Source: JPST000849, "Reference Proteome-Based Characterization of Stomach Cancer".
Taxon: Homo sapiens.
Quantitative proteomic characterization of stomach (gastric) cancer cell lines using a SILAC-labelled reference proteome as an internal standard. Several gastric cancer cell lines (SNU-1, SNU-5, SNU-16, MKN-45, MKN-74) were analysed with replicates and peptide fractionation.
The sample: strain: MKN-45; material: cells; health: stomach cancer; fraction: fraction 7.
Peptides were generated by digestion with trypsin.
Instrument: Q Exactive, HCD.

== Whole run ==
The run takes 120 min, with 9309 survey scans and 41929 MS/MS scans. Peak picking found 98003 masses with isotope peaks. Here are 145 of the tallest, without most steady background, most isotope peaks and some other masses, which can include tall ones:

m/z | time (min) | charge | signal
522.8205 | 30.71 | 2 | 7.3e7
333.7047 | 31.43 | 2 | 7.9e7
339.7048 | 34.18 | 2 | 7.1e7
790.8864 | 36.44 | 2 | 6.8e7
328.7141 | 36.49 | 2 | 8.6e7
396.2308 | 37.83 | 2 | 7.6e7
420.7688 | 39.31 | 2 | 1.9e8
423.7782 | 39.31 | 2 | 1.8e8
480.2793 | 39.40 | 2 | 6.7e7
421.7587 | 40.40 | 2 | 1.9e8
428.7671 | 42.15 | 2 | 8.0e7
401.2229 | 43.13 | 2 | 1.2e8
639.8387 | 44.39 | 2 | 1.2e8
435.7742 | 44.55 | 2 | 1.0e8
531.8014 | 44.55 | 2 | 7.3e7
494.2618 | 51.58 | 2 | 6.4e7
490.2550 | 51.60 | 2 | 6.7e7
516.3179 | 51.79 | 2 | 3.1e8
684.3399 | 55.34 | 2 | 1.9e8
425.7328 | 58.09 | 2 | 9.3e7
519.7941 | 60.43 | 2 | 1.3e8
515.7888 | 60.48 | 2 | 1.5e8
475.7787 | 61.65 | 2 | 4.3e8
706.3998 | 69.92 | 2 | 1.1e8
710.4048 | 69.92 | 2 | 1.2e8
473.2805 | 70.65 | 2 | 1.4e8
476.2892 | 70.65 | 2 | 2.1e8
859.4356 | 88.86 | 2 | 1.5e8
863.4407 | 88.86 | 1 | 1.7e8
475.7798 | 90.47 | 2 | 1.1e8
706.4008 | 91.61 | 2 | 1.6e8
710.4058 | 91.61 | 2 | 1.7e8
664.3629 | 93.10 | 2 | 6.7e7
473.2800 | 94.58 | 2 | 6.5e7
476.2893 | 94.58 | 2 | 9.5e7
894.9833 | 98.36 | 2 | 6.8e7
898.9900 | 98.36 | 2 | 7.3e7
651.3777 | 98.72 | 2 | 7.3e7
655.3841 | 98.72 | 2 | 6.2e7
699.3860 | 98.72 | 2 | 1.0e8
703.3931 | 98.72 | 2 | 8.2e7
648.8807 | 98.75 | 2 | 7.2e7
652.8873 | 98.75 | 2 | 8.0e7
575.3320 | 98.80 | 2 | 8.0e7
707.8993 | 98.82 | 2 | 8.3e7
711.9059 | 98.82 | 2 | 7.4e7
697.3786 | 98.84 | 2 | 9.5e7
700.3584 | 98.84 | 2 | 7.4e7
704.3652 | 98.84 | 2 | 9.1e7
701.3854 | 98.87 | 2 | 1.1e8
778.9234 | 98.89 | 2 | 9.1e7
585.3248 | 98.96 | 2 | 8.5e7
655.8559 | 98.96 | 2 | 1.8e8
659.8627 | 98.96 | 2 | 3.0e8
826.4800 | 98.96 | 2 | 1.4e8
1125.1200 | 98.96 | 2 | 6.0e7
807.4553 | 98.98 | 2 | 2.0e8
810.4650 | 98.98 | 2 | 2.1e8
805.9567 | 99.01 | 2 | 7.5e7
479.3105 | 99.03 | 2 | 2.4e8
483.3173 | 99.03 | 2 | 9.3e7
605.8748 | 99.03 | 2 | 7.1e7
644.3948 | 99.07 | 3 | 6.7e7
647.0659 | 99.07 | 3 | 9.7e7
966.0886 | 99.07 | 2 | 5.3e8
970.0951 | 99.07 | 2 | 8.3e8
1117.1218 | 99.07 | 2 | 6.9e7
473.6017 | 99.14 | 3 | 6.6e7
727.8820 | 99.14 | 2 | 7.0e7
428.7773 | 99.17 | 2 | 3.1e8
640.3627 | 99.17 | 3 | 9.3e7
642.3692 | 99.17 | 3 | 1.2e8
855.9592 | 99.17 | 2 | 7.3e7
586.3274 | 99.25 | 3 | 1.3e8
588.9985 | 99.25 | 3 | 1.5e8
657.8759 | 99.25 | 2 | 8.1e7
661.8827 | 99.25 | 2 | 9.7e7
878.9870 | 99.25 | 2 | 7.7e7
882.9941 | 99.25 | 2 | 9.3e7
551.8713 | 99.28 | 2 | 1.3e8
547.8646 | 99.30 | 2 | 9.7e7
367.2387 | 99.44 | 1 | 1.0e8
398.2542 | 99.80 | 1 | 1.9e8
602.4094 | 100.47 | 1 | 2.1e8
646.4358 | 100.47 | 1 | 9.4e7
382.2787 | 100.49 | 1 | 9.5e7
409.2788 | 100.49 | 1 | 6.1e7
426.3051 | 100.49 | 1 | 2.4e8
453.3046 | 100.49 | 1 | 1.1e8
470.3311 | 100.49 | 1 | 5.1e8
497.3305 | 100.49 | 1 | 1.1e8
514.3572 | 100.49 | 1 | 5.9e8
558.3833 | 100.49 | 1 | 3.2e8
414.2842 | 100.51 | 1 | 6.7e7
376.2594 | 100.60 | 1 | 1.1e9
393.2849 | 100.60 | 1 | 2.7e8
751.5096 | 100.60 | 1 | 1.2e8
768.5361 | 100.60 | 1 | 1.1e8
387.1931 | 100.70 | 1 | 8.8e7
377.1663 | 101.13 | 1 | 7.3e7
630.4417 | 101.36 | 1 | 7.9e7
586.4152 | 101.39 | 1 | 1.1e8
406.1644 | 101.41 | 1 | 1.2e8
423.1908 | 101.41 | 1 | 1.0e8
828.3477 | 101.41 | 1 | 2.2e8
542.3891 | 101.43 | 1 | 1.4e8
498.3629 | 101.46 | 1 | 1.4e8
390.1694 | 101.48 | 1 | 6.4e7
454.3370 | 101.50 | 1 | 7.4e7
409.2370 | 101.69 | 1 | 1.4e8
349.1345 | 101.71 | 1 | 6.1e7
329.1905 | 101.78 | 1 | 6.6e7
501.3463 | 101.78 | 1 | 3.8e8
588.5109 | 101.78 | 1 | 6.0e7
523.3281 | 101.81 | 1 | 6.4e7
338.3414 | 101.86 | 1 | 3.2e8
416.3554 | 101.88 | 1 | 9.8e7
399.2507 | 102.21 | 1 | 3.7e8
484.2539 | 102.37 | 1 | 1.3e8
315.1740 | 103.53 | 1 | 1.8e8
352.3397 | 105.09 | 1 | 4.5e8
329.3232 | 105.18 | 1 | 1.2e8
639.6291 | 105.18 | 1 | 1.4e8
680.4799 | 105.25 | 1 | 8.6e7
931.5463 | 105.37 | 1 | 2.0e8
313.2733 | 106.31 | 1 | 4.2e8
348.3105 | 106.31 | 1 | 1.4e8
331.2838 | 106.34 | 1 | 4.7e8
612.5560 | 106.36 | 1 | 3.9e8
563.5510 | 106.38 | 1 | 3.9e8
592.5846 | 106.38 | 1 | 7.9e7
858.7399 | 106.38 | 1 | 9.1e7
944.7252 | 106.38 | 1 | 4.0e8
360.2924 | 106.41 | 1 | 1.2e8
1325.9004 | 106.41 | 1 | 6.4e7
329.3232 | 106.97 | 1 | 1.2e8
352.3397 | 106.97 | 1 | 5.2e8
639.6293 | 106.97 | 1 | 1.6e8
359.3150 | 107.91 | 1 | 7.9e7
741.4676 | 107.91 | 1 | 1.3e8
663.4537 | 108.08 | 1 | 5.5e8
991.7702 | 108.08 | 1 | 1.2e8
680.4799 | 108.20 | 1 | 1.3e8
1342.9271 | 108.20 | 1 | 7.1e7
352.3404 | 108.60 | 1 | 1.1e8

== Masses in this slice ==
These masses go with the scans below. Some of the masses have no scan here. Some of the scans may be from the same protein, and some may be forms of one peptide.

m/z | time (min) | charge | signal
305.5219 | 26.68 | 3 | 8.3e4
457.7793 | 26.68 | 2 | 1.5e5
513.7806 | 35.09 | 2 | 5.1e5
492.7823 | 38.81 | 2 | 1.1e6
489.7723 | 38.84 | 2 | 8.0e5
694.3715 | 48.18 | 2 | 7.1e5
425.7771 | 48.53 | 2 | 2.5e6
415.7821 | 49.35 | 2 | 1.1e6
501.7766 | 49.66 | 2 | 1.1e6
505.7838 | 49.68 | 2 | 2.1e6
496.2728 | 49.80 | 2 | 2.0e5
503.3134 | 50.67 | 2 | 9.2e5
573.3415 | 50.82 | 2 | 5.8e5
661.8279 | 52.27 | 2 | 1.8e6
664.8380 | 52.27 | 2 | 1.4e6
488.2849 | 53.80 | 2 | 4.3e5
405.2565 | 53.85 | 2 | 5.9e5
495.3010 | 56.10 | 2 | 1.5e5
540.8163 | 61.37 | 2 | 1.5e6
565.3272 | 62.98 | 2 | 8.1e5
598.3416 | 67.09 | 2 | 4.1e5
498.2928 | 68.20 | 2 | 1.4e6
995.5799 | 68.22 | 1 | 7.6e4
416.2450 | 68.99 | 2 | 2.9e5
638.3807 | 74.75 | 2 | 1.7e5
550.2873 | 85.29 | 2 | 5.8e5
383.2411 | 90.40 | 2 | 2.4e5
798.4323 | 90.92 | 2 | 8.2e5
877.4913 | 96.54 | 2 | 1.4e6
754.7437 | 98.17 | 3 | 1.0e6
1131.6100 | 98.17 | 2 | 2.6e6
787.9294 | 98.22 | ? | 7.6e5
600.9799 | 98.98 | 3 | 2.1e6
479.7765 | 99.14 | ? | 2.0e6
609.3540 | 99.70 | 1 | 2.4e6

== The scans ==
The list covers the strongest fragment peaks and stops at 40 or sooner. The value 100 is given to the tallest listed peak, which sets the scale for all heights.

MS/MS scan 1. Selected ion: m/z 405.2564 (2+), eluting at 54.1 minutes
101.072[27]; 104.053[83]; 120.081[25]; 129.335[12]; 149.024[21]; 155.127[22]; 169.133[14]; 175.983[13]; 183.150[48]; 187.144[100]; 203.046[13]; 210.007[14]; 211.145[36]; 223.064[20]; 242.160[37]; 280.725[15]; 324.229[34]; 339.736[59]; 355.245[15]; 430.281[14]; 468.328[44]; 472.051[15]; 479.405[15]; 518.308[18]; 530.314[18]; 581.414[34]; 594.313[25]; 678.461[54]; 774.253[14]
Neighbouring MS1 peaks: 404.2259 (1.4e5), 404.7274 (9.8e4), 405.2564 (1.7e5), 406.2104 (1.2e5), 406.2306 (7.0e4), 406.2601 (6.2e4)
Top candidate: MPILISK(+8) 99%
Source protein: Beta-2-syntrophin (SNTB2, Q13425) (or a close relative)
Fragment ions: y1 at 155.127 | y2 at 242.160 | y3 at 355.245 | y4 at 468.328 | y5 at 581.414 | y6 at 678.461 | y6²⁺ at 339.736 | internal PI-CO at 183.150 | internal PI at 211.145 | internal PIL at 324.229 | immonium M at 104.053

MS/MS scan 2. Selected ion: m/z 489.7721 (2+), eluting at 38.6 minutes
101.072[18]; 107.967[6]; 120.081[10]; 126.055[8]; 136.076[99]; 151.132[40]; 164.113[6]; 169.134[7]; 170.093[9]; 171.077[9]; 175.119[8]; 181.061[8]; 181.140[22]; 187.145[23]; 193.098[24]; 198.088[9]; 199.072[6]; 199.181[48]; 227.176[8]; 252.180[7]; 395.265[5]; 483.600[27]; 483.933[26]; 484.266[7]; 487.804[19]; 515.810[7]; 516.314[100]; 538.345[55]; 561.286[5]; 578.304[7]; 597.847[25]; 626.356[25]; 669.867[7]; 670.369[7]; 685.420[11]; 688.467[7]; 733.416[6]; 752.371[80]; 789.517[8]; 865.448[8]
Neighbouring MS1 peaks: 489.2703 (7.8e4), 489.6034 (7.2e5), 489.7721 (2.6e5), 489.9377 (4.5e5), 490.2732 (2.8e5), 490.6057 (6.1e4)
Top candidate: LISSNAAFR 95%
Source protein: Rho guanine nucleotide exchange factor 16 (ARHGEF16, Q5VV41)
Fragment ions: y1 at 175.119 | y5 at 578.304 | y7 at 752.371 | y8 at 865.448 | b2 at 227.176 | y5-NH3 at 561.286 | a2 at 199.181 | immonium F at 120.081

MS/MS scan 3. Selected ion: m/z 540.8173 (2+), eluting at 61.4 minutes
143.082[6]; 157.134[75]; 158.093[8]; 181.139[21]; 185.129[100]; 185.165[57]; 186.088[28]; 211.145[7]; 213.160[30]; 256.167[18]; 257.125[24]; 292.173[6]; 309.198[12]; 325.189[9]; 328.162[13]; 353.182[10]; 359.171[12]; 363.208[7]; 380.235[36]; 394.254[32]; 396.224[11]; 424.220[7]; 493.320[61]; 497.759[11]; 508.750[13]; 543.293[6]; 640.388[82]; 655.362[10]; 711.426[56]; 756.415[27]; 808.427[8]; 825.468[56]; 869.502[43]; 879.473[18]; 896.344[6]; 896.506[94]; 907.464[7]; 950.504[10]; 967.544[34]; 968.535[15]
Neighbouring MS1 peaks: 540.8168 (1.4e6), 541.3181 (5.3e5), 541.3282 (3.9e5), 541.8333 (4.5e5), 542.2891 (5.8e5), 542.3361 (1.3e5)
Top candidate: LAANAFLAQR(+6) 99%
Source protein: UDP-glucose 6-dehydrogenase (UGDH, O60701)
Fragment ions: y1 at 181.139 | y2 at 309.198 | y3 at 380.235 | y4 at 493.320 | y5 at 640.388 | y6 at 711.426 | y7 at 825.468 | y8 at 896.506 | y9 at 967.544 | b2 at 185.129 | b3 at 256.167 | y2-NH3 at 292.173 | y3-NH3 at 363.208 | y8-NH3 at 879.473 | b4-NH3 at 353.182 | b5-NH3 at 424.220 | a2 at 157.134 | internal AA at 143.082 | internal AN-CO at 158.093 | internal AN at 186.088 | internal AAN at 257.125 | internal AANA at 328.162

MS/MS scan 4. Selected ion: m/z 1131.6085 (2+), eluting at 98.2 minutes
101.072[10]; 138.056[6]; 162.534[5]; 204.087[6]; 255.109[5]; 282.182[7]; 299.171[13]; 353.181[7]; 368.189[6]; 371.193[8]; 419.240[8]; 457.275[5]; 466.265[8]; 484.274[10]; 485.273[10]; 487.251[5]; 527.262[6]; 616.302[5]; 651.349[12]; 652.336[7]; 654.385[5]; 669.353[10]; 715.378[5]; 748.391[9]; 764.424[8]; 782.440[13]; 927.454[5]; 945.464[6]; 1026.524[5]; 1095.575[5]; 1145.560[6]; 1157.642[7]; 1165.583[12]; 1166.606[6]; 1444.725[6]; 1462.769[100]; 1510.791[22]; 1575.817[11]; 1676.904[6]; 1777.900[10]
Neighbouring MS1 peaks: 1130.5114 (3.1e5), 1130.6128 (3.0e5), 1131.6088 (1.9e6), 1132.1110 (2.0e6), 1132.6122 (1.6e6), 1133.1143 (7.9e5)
Top candidate: LGQSVTTIPTVGFNVETVTYK(+8) 90%
Source protein: ADP-ribosylation factor 6 (ARF6, P62330)
Fragment ions: y3 at 419.240 | y6 at 748.391 | y13 at 1462.769 | y15 at 1676.904 | b3 at 299.171 | b5 at 485.273 | b4-H2O at 368.189 | b7-H2O at 669.353 | b8-H2O at 782.440 | a5 at 457.275 | immonium Q at 101.072

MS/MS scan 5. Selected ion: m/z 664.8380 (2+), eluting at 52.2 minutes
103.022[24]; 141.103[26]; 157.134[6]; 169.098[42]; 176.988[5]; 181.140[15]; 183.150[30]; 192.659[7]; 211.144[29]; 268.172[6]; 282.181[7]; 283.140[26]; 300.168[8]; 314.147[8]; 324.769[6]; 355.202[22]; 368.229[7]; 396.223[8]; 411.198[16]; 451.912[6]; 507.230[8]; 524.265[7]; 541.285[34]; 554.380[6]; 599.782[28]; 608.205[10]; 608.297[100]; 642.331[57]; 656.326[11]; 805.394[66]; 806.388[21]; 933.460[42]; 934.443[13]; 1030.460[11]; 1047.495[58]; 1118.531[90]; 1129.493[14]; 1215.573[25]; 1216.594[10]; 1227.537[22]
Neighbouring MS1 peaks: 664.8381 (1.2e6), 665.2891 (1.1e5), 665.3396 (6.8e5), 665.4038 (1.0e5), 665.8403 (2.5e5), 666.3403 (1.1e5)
Top candidate: LPANQYTWSSR(+6) 99%
Source protein: Tripeptidyl-peptidase 2 (TPP2, P29144)
Fragment ions: y1 at 181.140 | y2 at 268.172 | y3 at 355.202 | y4 at 541.285 | y5 at 642.331 | y6 at 805.394 | y7 at 933.460 | y8 at 1047.495 | y9 at 1118.531 | y10²⁺ at 608.297 | b2 at 211.144 | b3 at 282.181 | b4 at 396.223 | y8-NH3 at 1030.460 | y10-NH3²⁺ at 599.782 | a2 at 183.150 | a4 at 368.229 | prec-NH3²⁺ at 656.326 | internal PA-CO at 141.103 | internal PA at 169.098 | internal PAN at 283.140 | internal ANQ at 314.147 | internal PANQ at 411.198

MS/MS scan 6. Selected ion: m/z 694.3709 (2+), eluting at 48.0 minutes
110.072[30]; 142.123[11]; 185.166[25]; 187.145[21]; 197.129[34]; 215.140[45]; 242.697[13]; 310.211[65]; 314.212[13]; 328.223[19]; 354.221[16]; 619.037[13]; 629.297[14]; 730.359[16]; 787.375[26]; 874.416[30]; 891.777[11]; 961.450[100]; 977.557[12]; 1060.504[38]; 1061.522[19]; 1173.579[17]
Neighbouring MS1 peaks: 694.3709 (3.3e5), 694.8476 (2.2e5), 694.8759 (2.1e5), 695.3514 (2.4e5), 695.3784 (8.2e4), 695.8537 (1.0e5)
Top candidate: ITLVSSGSGTMGAAK(+8) 99%
Source protein: Flotillin-1 (FLOT1, O75955)
Fragment ions: y4 at 354.221 | y8 at 730.359 | y9 at 787.375 | y10 at 874.416 | y11 at 961.450 | y12 at 1060.504 | y13 at 1173.579 | b2 at 215.140 | b3 at 328.223 | b2-H2O at 197.129 | b3-H2O at 310.211 | a2 at 187.145

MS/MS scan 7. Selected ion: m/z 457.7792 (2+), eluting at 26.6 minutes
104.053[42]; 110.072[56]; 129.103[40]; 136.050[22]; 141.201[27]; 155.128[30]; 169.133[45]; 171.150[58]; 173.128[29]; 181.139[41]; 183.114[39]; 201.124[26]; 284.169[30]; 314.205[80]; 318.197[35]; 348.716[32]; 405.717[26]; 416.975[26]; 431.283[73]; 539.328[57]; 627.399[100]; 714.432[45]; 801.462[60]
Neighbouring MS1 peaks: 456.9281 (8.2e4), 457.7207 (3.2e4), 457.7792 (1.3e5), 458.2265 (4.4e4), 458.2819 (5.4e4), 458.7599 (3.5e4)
Top candidate: LSSPVLHR(+6) 99%
Source protein: Drebrin (DBN1, Q16643)
Fragment ions: y1 at 181.139 | y2 at 318.197 | y3 at 431.283 | y5 at 627.399 | y5²⁺ at 314.205 | y6 at 714.432 | y7 at 801.462 | b2 at 201.124 | y6-H2O²⁺ at 348.716 | b2-H2O at 183.114 | a2 at 173.128 | immonium H at 110.072

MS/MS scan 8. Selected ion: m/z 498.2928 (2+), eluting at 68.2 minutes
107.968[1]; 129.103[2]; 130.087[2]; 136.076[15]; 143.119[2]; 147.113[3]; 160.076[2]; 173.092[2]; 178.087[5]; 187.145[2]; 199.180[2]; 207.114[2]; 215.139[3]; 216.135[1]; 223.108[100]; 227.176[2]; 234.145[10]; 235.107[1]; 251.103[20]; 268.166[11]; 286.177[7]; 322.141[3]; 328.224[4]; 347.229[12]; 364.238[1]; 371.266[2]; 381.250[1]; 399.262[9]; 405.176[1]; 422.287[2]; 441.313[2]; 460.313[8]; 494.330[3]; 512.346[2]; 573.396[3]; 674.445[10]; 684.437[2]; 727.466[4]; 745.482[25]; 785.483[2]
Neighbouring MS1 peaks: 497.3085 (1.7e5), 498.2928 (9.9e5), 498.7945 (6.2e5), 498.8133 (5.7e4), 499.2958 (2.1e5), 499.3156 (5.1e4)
Top candidate: SYATIILSK 99%
Source protein: Microsomal glutathione S-transferase 1 (MGST1, P10620)
Fragment ions: y1 at 147.113 | y2 at 234.145 | y3 at 347.229 | y4 at 460.313 | y5 at 573.396 | y6 at 674.445 | y7 at 745.482 | b2 at 251.103 | b3 at 322.141 | y1-H2O at 129.103 | y1-NH3 at 130.087 | y2-H2O at 216.135 | y7-H2O at 727.466 | y7-H2O²⁺ at 364.238 | b4-H2O at 405.176 | a2 at 223.108 | internal AT at 173.092 | internal TI-CO at 187.145 | internal II-CO at 199.180 | internal YA-CO at 207.114 | internal TI at 215.139 | internal II at 227.176 | internal YA at 235.107 | internal ATI-H2O at 268.166 | internal ATI at 286.177 | internal TII at 328.224 | internal ATII at 399.262 | immonium Y at 136.076

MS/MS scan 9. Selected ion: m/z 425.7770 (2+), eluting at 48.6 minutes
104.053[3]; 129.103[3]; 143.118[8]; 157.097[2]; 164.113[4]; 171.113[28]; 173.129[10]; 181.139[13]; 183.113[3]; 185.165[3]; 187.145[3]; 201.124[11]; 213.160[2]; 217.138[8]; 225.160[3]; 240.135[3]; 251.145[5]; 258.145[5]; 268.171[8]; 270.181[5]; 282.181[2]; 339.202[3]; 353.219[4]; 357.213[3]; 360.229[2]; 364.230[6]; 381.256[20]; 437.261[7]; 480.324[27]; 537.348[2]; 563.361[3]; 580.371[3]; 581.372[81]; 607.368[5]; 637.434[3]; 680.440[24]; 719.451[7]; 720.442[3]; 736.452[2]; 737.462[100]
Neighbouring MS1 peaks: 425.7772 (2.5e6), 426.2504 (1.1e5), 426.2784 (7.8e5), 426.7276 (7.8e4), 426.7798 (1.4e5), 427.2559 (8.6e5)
Top candidate: IGVTVLSR(+6) 80%; LGVTVLSR(+6) 20%
The I/L forms fit the peaks equally well.
Source protein: Carbonyl reductase [NADPH] 1 (CBR1, P16152) (or a close relative)
Fragment ions for the first candidate: y1 at 181.139 | y2 at 268.171 | y3 at 381.256 | y4 at 480.324 | y5 at 581.372 | y6 at 680.440 | y7 at 737.462 | b2 at 171.113 | b3 at 270.181 | y1-NH3 at 164.113 | y2-NH3 at 251.145 | y3-NH3 at 364.230 | y5-H2O at 563.361 | y5-H2O²⁺ at 282.181 | y7-H2O at 719.451 | y7-NH3 at 720.442 | y7-H2O²⁺ at 360.229 | b4-H2O at 353.219 | a2 at 143.118 | internal GV-CO at 129.103 | internal GV at 157.097 | internal VT-CO at 173.129 | internal VT-H2O at 183.113 | internal VL-CO at 185.165 | internal VT at 201.124 | internal VL at 213.160 | internal GVT-H2O at 240.135 | internal GVT at 258.145 | internal GVTV at 357.213

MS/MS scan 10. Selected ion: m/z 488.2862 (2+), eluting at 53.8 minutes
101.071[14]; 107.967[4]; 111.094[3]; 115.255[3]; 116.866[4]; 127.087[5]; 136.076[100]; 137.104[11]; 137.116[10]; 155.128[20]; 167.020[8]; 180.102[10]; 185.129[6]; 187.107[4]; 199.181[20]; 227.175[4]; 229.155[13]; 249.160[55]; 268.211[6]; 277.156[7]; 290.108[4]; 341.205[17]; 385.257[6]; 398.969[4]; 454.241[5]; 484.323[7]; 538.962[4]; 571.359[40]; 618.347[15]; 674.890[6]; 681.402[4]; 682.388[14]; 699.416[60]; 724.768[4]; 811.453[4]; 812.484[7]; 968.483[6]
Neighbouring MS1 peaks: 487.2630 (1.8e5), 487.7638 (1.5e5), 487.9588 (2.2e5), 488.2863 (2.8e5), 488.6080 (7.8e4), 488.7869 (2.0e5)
Top candidate: YLQSVRPL 99%
Source protein: Carnitine O-palmitoyltransferase 1, liver isoform (CPT1A, P50416)
Fragment ions: y2 at 229.155 | y3 at 385.257 | y4 at 484.323 | y5 at 571.359 | y6 at 699.416 | b2 at 277.156 | y6-H2O at 681.402 | y6-NH3 at 682.388 | y6-H2O²⁺ at 341.205 | a2 at 249.160 | internal SV at 187.107 | immonium Q at 101.071 | immonium Y at 136.076

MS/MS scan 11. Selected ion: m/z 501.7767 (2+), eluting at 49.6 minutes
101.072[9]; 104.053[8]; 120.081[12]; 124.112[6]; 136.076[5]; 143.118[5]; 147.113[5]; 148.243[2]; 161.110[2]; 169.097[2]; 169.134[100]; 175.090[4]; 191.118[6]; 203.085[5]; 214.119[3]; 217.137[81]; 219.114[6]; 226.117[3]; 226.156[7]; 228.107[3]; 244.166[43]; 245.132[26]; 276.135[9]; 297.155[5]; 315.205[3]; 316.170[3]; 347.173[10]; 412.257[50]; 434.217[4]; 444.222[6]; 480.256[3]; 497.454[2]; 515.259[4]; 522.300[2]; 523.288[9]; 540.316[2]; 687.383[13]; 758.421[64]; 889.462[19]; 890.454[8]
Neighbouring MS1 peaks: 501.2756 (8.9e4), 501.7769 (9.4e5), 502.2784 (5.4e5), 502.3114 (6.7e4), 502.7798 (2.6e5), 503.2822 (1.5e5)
Top candidate: LMAFQPAPK 99%
Source protein: Pyrroline-5-carboxylate reductase 2 (PYCR2, Q96C36)
Fragment ions: y1 at 147.113 | y2 at 244.166 | y3 at 315.205 | y4 at 412.257 | y5 at 540.316 | y6 at 687.383 | y7 at 758.421 | y8 at 889.462 | b2 at 245.132 | b3 at 316.170 | y2-H2O at 226.156 | y5-NH3 at 523.288 | a2 at 217.137 | internal PA at 169.097 | internal MA-CO at 175.090 | internal AF-CO at 191.118 | internal MA at 203.085 | internal AF at 219.114 | internal QP at 226.117 | internal FQ at 276.135 | internal QPA at 297.155 | internal AFQ at 347.173 | internal AFQP at 444.222 | immonium Q at 101.072 | immonium M at 104.053 | immonium F at 120.081

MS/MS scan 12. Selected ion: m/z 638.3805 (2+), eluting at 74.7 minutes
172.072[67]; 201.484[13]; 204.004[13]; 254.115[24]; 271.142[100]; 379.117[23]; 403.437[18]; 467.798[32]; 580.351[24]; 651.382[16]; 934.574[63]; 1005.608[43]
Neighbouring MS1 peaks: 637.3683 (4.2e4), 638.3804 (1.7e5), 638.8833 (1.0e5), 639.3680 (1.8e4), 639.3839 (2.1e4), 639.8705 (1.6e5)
Top candidate: NGVAPGAQILSIK(+8) 80%
Source protein: Tripeptidyl-peptidase 2 (TPP2, P29144), if the peptide is right
Fragment ions: y9 at 934.574 | y9²⁺ at 467.798 | y10 at 1005.608 | b2 at 172.072 | b3 at 271.142 | b3-NH3 at 254.115 | internal PGAQIL at 580.351

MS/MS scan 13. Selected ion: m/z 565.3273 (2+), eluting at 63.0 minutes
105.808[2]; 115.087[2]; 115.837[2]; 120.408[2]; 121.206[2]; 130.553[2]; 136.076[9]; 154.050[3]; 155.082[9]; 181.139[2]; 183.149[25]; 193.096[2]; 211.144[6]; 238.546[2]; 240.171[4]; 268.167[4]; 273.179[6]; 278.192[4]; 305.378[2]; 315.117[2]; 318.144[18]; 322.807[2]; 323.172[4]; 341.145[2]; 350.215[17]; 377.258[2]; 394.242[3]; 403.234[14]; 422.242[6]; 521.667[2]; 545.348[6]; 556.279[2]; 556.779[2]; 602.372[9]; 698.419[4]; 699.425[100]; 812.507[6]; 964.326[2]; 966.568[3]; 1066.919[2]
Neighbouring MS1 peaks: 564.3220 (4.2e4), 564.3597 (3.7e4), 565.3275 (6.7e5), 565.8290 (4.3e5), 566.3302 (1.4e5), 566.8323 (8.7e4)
Top candidate: YGPLPGPAVPR(+6) 99%
Source protein: Protein transport protein Sec16A (SEC16A, O15027)
Fragment ions: y1 at 181.139 | y2 at 278.192 | y3 at 377.258 | y5 at 545.348 | y5²⁺ at 273.179 | y6 at 602.372 | y7 at 699.425 | y7²⁺ at 350.215 | y8 at 812.507 | b3 at 318.144 | a2 at 193.096 | internal GP at 155.082 | internal PL-CO at 183.149 | internal PL at 211.144 | internal GPL at 268.167 | internal PGPA at 323.172 | internal PGPAV at 422.242 | immonium Y at 136.076

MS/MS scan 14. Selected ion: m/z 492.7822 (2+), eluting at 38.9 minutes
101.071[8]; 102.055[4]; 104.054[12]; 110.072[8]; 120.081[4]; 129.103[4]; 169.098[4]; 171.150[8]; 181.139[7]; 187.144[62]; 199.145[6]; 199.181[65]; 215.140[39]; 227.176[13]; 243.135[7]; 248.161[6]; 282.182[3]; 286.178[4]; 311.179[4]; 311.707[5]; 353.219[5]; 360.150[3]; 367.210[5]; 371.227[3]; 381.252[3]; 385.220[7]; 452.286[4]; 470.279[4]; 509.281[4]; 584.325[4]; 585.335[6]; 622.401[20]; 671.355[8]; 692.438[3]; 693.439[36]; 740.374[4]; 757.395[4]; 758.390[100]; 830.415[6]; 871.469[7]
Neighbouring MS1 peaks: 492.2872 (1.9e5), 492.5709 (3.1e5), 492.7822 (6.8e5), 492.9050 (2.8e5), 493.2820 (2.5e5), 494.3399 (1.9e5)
Relative to scan 2, this peptide measures about 6.02 Da heavier. Recurring here: scan 2's b2. Shifted by that mass: scan 2's y1 to 181.139, y5 to 584.325, y7 to 758.390, y8 to 871.469.
Top candidate: LISSNAAFR(+6) 99%
Source protein: Rho guanine nucleotide exchange factor 16 (ARHGEF16, Q5VV41)
Fragment ions: y1 at 181.139 | y4 at 470.279 | y5 at 584.325 | y6 at 671.355 | y7 at 758.390 | y8 at 871.469 | b2 at 227.176 | y2-NH3 at 311.179 | y7-H2O at 740.374 | a2 at 199.181 | internal SSNA at 360.150 | immonium F at 120.081

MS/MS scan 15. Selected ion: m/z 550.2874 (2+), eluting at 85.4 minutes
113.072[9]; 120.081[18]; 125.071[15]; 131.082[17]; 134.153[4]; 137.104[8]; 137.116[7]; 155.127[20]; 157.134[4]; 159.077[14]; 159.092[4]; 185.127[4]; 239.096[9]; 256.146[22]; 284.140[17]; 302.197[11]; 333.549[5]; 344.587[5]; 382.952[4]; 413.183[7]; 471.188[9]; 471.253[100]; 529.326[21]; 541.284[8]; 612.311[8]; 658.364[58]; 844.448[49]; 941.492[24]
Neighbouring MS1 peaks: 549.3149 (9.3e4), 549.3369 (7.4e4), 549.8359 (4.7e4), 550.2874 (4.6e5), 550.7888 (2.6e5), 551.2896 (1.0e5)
Top candidate: GTPWEGGLFK(+8) 99%
Source protein: SUMO-conjugating enzyme UBC9 (UBE2I, P63279)
Fragment ions: y1 at 155.127 | y2 at 302.197 | y5 at 529.326 | y6 at 658.364 | y7 at 844.448 | y8 at 941.492 | y8²⁺ at 471.253 | b2 at 159.077 | y1-H2O at 137.116 | a2 at 131.082 | prec-H2O²⁺ at 541.284 | internal PW-CO at 256.146 | internal PW at 284.140 | internal PWE at 413.183 | immonium F at 120.081 | immonium W at 159.092

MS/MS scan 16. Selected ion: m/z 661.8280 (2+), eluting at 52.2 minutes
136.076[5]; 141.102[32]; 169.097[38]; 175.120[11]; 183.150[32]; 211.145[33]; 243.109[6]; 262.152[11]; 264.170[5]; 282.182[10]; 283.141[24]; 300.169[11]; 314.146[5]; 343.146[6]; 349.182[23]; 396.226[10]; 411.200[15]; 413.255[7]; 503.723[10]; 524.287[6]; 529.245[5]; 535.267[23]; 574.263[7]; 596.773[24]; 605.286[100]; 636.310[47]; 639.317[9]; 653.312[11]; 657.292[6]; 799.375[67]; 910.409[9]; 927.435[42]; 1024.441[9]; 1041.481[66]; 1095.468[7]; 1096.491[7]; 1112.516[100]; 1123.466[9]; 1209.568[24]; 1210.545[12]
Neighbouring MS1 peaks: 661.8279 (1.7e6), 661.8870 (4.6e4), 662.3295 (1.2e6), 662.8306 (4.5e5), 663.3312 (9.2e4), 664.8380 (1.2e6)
Compared with scan 5, this peptide measures about 6.02 Da lighter. Recurring here: that scan's b2, b3 and b4. Moved by the same mass: that scan's y1 to 175.120, y2 to 262.152, y3 to 349.182, y4 to 535.267, y5 to 636.310.
Top candidate: LPANQYTWSSR 99%
Source protein: Tripeptidyl-peptidase 2 (TPP2, P29144)
Fragment ions: y1 at 175.120 | y2 at 262.152 | y3 at 349.182 | y4 at 535.267 | y5 at 636.310 | y6 at 799.375 | y7 at 927.435 | y8 at 1041.481 | y9 at 1112.516 | y10 at 1209.568 | y10²⁺ at 605.286 | b2 at 211.145 | b3 at 282.182 | b4 at 396.226 | b5 at 524.287 | y7-NH3 at 910.409 | y10-NH3²⁺ at 596.773 | b3-H2O at 264.170 | a2 at 183.150 | prec-NH3²⁺ at 653.312 | internal PA-CO at 141.102 | internal PA at 169.097 | internal NQ at 243.109 | internal PAN at 283.141 | internal ANQ at 314.146 | internal PANQ at 411.200 | internal PANQY at 574.263 | immonium Y at 136.076

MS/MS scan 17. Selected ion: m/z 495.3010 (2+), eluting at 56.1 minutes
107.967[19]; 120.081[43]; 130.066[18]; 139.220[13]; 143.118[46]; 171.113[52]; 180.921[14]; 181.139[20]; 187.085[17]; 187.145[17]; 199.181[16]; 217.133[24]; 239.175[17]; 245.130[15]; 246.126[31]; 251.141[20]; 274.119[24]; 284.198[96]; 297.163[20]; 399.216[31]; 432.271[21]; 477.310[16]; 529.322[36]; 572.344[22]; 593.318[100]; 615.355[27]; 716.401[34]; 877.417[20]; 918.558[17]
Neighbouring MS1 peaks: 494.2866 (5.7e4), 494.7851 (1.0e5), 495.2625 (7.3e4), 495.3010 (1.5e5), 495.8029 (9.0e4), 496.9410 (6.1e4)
Top candidate: GLLLPPPM(ox)K(+8) 95%
Source protein: Eukaryotic translation initiation factor 5B (EIF5B, O60841)
Fragment ions: y3 at 399.216 | y5 at 593.318 | y5²⁺ at 297.163 | b2 at 171.113 | b3 at 284.198 | y4-CH4SO at 432.271 | y5-CH4SO at 529.322 | a2 at 143.118

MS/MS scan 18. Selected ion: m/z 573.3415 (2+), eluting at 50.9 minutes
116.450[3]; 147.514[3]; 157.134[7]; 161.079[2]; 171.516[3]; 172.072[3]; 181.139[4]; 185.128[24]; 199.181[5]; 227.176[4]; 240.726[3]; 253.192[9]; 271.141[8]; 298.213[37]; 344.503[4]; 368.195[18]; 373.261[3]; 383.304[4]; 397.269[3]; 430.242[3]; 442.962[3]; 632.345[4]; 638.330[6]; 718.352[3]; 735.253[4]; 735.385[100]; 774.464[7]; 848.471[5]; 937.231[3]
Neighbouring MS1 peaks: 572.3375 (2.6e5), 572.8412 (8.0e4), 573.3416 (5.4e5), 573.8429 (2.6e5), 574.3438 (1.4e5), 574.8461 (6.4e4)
Top candidate: LAIIPGGGGTQR(+6) 90%
Source protein: Methylglutaconyl-CoA hydratase, mitochondrial (AUH, Q13825)
Fragment ions: y1 at 181.139 | y7 at 638.330 | y8 at 735.385 | y8²⁺ at 368.195 | y9 at 848.471 | b2 at 185.128 | b3 at 298.213 | y8-NH3 at 718.352 | a2 at 157.134 | internal GGG at 172.072 | internal II-CO at 199.181 | internal II at 227.176

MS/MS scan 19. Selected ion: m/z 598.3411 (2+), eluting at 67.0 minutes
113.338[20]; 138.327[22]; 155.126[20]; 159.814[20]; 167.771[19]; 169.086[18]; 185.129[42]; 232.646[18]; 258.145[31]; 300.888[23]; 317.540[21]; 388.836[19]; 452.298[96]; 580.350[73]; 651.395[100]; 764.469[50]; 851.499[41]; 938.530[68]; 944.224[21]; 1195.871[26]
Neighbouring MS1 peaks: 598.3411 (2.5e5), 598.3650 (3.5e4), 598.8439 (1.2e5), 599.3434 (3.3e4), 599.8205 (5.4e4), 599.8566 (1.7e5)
Top candidate: SGLSSLAGAPSLK(+8) 99%
Source protein: Centrosomal protein 43 (CEP43, O95684)
Fragment ions: y1 at 155.126 | y4 at 452.298 | y6 at 580.350 | y7 at 651.395 | y8 at 764.469 | y9 at 851.499 | y10 at 938.530 | b3 at 258.145 | internal LA at 185.129

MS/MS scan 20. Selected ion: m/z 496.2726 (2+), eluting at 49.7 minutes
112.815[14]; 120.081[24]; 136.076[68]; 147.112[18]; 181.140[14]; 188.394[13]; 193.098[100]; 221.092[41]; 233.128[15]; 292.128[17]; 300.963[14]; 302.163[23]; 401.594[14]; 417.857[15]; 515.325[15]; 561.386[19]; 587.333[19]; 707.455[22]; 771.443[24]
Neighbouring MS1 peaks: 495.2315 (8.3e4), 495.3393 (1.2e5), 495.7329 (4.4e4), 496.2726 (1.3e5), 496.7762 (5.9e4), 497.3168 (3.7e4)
Top candidate: GYALTAIM(ox)K(+8) 50%; GYALTALM(ox)K(+8) 50%
The I/L forms fit the peaks equally well.
Source protein: AP-1 complex subunit gamma-1 (AP1G1, O43747) (or a close relative)
Fragment ions for the first candidate: y2 at 302.163 | y5 at 587.333 | y7 at 771.443 | b2 at 221.092 | b3 at 292.128 | y7-CH4SO at 707.455 | a2 at 193.098 | immonium Y at 136.076

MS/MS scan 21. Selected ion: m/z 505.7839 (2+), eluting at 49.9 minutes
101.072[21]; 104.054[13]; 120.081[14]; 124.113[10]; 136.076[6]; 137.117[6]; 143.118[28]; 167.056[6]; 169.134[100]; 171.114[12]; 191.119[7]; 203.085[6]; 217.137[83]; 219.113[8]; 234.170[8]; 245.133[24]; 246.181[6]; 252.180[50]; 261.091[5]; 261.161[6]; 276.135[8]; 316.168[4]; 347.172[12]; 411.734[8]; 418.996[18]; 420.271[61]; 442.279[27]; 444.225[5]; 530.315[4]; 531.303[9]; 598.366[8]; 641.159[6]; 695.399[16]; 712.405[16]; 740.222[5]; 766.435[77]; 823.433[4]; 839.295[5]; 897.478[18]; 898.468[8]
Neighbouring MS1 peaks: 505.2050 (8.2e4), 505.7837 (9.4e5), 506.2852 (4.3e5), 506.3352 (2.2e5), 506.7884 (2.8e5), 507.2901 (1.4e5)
Against scan 11, the neutral mass is about 8.01 Da heavier. Shared peaks include that scan's b2 and b3. Shifted by that mass: scan 11's y2 to 252.180, y4 to 420.271, y6 to 695.399, y7 to 766.435, y8 to 897.478.
Top candidate: LMAFQPAPK(+8) 99%
Source protein: Pyrroline-5-carboxylate reductase 2 (PYCR2, Q96C36)
Fragment ions: y2 at 252.180 | y4 at 420.271 | y6 at 695.399 | y7 at 766.435 | y8 at 897.478 | b2 at 245.133 | b3 at 316.168 | y1-H2O at 137.117 | y2-H2O at 234.170 | y5-NH3 at 531.303 | a2 at 217.137 | internal AF-CO at 191.119 | internal MA at 203.085 | internal AF at 219.113 | internal FQ at 276.135 | internal AFQ at 347.172 | internal AFQP at 444.225 | immonium Q at 101.072 | immonium M at 104.054 | immonium F at 120.081

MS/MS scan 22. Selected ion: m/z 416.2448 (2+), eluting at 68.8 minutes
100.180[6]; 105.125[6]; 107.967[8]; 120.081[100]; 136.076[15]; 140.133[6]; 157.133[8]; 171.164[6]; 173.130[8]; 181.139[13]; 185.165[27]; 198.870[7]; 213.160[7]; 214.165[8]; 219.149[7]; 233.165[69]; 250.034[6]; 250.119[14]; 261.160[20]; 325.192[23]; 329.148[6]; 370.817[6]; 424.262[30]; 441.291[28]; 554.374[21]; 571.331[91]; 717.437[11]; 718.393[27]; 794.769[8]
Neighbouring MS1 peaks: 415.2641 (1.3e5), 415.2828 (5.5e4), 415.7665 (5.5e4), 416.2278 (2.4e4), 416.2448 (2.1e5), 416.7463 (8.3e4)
Top candidate: LFFVGSR(+6) 99%
Source protein: Large neutral amino acids transporter small subunit 1 (SLC7A5, Q01650) (or a close relative)
Fragment ions: y1 at 181.139 | y3 at 325.192 | y4 at 424.262 | y5 at 571.331 | y6 at 718.393 | b2 at 261.160 | a2 at 233.165 | immonium F at 120.081

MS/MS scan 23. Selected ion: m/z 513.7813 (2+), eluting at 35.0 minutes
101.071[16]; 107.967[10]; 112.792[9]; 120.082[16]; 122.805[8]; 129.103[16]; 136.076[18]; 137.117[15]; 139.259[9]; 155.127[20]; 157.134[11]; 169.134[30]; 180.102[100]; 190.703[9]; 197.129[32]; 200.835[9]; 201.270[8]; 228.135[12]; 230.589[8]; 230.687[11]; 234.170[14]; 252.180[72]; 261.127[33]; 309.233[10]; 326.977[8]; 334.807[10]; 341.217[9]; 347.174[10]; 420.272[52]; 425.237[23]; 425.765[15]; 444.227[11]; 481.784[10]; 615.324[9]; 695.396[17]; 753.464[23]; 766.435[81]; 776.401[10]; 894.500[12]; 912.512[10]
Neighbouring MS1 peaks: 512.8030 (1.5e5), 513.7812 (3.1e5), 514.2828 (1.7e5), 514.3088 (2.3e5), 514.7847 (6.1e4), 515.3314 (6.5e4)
Relative to scan 21, the neutral mass is about 15.99 Da heavier. Recurring here: scan 21's y2, y4, y6 and y7. Moved by the same mass: scan 21's b2 to 261.127.
Top candidate: LM(ox)AFQPAPK(+8) 99%
Source protein: Pyrroline-5-carboxylate reductase 2 (PYCR2, Q96C36)
Fragment ions: y1 at 155.127 | y2 at 252.180 | y4 at 420.272 | y6 at 695.396 | y7 at 766.435 | b2 at 261.127 | y1-H2O at 137.117 | y2-H2O at 234.170 | b2-CH4SO at 197.129 | prec-CH4SO²⁺ at 481.784 | internal AFQ at 347.174 | internal AFQP at 444.227 | immonium Q at 101.071 | immonium F at 120.082

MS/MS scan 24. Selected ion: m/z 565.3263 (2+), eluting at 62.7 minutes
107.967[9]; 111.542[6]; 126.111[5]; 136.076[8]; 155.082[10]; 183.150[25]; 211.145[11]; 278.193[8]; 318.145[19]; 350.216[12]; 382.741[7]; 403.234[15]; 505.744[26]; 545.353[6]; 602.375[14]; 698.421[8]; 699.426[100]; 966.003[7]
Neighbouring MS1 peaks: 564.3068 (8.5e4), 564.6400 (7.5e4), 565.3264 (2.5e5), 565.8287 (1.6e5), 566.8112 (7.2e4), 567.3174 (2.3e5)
Same precursor as scan 13 and at about the same time. Recurring here: that scan's b3, y2, y5, y6, y7 and y7²⁺.
Top candidate: YGPLPGPAVPR(+6) 99%
Source protein: Protein transport protein Sec16A (SEC16A, O15027)
Fragment ions: y2 at 278.193 | y5 at 545.353 | y6 at 602.375 | y7 at 699.426 | y7²⁺ at 350.216 | b3 at 318.145 | internal GP at 155.082 | internal PL-CO at 183.150 | internal PL at 211.145 | immonium Y at 136.076

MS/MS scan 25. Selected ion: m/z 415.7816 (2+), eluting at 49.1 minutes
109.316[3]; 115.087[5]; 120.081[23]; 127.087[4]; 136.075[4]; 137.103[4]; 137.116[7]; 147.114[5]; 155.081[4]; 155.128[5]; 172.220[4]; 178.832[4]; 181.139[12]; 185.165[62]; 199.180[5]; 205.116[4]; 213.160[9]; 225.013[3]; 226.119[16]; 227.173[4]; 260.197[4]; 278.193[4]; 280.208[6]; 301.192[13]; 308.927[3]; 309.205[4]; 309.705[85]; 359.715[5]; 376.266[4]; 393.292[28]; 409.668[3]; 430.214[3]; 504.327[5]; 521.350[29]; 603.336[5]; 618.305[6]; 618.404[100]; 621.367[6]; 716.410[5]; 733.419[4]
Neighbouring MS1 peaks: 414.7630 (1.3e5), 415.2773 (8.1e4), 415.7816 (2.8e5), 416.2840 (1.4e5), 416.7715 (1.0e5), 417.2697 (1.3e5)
Top candidate: LVPQLVR(+6) 99%
Source protein: AP-1 complex subunit gamma-1 (AP1G1, O43747)
Fragment ions: y1 at 181.139 | y2 at 280.208 | y3 at 393.292 | y4 at 521.350 | y5 at 618.404 | y5²⁺ at 309.705 | b2 at 213.160 | y3-NH3 at 376.266 | y4-NH3 at 504.327 | y5-NH3²⁺ at 301.192 | a2 at 185.165 | internal PQ at 226.119

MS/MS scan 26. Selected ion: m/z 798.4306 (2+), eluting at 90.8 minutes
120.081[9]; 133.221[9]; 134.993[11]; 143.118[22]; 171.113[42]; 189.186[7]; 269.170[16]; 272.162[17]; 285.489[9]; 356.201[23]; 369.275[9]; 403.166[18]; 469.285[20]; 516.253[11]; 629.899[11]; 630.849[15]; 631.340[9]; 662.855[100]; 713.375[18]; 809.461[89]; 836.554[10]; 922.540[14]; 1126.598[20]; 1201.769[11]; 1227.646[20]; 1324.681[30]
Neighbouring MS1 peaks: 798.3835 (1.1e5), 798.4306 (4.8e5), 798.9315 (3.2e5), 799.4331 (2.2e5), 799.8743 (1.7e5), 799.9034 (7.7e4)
Top candidate: GLTPTGM(ox)LPSGVLSGGK(+8) 99%
Source protein: Protein phosphatase 3 catalytic subunit alpha (PPP3CA, Q08209)
Fragment ions: y3 at 269.170 | y4 at 356.201 | y5 at 469.285 | y9 at 809.461 | y10 at 922.540 | y12 at 1126.598 | y13 at 1227.646 | y14 at 1324.681 | y14²⁺ at 662.855 | y15²⁺ at 713.375 | b2 at 171.113 | b3 at 272.162 | a2 at 143.118 | internal PTGM(ox) at 403.166

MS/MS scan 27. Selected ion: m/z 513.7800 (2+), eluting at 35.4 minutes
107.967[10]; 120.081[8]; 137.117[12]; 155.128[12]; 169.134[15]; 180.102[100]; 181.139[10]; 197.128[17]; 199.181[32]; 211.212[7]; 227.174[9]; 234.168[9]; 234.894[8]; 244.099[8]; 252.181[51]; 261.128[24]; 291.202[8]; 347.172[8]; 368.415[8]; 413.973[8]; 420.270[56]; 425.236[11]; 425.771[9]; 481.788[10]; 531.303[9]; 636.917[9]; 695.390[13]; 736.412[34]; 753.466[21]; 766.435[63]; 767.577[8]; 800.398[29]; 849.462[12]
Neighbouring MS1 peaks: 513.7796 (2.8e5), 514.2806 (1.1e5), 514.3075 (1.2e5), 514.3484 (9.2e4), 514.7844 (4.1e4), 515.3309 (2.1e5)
The same precursor as scan 23 and at about the same time. Recurring here: scan 23's b2, y1, y2, y4 and y7.
Top candidate: LM(ox)AFQPAPK(+8) 99%
Source protein: Pyrroline-5-carboxylate reductase 2 (PYCR2, Q96C36)
Fragment ions: y1 at 155.128 | y2 at 252.181 | y4 at 420.270 | y7 at 766.435 | b2 at 261.128 | y1-H2O at 137.117 | y2-H2O at 234.168 | y5-NH3 at 531.303 | b2-CH4SO at 197.128 | internal AFQ at 347.172 | immonium F at 120.081

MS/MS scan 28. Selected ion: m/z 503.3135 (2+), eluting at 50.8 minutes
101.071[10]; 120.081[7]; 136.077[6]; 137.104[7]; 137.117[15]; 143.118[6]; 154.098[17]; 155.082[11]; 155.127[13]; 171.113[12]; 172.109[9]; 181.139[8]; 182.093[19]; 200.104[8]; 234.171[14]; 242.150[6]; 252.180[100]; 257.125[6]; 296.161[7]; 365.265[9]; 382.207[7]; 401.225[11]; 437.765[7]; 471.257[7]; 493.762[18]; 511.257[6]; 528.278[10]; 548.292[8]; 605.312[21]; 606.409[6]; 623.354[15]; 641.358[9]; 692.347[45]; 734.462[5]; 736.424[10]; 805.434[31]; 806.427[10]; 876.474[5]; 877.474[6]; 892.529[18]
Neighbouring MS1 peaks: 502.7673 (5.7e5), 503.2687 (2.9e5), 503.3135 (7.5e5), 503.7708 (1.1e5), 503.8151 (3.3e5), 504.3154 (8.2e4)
Top candidate: LGTQQLIPK(+8) 99%
Source protein: Rho guanine nucleotide exchange factor 16 (ARHGEF16, Q5VV41)
Fragment ions: y1 at 155.127 | y2 at 252.180 | y3 at 365.265 | y5 at 606.409 | y6 at 734.462 | y8 at 892.529 | b2 at 171.113 | b5 at 528.278 | b6 at 641.358 | y1-H2O at 137.117 | y2-H2O at 234.171 | y8-H2O²⁺ at 437.765 | b4-H2O at 382.207 | b5-NH3 at 511.257 | b6-H2O at 623.354 | a2 at 143.118 | internal QL at 242.150 | internal QQ at 257.125 | internal TQQL at 471.257 | immonium Q at 101.071

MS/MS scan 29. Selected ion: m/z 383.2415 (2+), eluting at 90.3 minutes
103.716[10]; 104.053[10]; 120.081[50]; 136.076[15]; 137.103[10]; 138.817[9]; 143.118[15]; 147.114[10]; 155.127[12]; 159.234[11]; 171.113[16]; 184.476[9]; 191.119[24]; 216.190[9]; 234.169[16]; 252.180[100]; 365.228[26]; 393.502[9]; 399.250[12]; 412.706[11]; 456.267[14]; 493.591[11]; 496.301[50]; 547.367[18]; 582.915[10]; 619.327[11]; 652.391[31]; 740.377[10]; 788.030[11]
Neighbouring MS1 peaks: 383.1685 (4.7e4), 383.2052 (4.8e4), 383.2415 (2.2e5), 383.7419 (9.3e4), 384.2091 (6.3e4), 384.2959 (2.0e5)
Top candidate: IGVPFPK(+8) 99%
Source protein: MOB kinase activator 1A (MOB1A, Q9H8S9) (or a close relative)
Fragment ions: y1 at 155.127 | y2 at 252.180 | y3 at 399.250 | y4 at 496.301 | y6 at 652.391 | b2 at 171.113 | y2-H2O at 234.169 | a2 at 143.118 | immonium F at 120.081

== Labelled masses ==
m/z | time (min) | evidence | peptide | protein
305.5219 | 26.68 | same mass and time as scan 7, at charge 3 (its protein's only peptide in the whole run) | LSSPVLHR(+6) | DBN1 (rests on one peptide)
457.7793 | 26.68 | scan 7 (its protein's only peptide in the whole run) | LSSPVLHR(+6) | DBN1 (rests on one peptide)
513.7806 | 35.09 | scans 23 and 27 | LM(ox)AFQPAPK(+8) | PYCR2
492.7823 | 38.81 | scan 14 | LISSNAAFR(+6) | ARHGEF16
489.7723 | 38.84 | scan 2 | LISSNAAFR | ARHGEF16
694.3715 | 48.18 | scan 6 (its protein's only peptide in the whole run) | ITLVSSGSGTMGAAK(+8) | FLOT1 (rests on one peptide)
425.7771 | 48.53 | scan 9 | IGVTVLSR(+6) (I or L uncertain) | CBR1 (or a close relative)
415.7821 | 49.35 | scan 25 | LVPQLVR(+6) | AP1G1
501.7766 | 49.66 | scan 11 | LMAFQPAPK | PYCR2
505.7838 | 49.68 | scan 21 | LMAFQPAPK(+8) | PYCR2
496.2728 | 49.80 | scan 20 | GYALTAIM(ox)K(+8) (I or L uncertain) | AP1G1 (or a close relative)
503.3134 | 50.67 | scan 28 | LGTQQLIPK(+8) | ARHGEF16
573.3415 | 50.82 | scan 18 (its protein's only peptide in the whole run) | LAIIPGGGGTQR(+6) | AUH (rests on one peptide)
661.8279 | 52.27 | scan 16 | LPANQYTWSSR | TPP2
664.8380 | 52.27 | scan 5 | LPANQYTWSSR(+6) | TPP2
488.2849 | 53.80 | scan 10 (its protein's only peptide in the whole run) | YLQSVRPL | CPT1A (rests on one peptide)
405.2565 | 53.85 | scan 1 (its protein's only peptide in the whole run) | MPILISK(+8) | SNTB2 (or a close relative) (rests on one peptide)
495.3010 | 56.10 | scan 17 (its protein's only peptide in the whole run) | GLLLPPPM(ox)K(+8) | EIF5B (rests on one peptide)
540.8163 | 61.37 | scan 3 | LAANAFLAQR(+6) | UGDH
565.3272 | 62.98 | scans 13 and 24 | YGPLPGPAVPR(+6) | SEC16A
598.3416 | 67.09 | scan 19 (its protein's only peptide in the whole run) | SGLSSLAGAPSLK(+8) | CEP43 (rests on one peptide)
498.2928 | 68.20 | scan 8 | SYATIILSK | MGST1
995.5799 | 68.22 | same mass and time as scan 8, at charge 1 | SYATIILSK | MGST1
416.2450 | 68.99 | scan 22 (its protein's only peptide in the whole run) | LFFVGSR(+6) | SLC7A5 (or a close relative) (rests on one peptide)
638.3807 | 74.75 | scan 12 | NGVAPGAQILSIK(+8) (uncertain) | TPP2, if the peptide is right
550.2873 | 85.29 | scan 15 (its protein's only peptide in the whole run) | GTPWEGGLFK(+8) | UBE2I (rests on one peptide)
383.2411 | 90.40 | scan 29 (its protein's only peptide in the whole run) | IGVPFPK(+8) | MOB1A (or a close relative) (rests on one peptide)
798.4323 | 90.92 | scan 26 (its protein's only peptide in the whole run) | GLTPTGM(ox)LPSGVLSGGK(+8) | PPP3CA (rests on one peptide)
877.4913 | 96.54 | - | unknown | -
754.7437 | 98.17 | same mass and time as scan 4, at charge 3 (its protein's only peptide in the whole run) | LGQSVTTIPTVGFNVETVTYK(+8) | ARF6 (rests on one peptide)
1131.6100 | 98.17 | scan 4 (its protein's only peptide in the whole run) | LGQSVTTIPTVGFNVETVTYK(+8) | ARF6 (rests on one peptide)
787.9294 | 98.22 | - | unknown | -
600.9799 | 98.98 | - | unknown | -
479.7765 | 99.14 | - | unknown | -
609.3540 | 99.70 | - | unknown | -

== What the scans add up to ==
- Scans 2, 14 and 28: 2 peptides of Rho guanine nucleotide exchange factor 16 (ARHGEF16, Q5VV41). These scans cover residues 83-91 and 391-399 of its 709 residues.
- Scans 20 and 25: 2 peptides of AP-1 complex subunit gamma-1 (AP1G1, O43747). These scans cover residues 215-221 and 524-532 of its 822 residues. 1 of the peptides could also come from a close relative.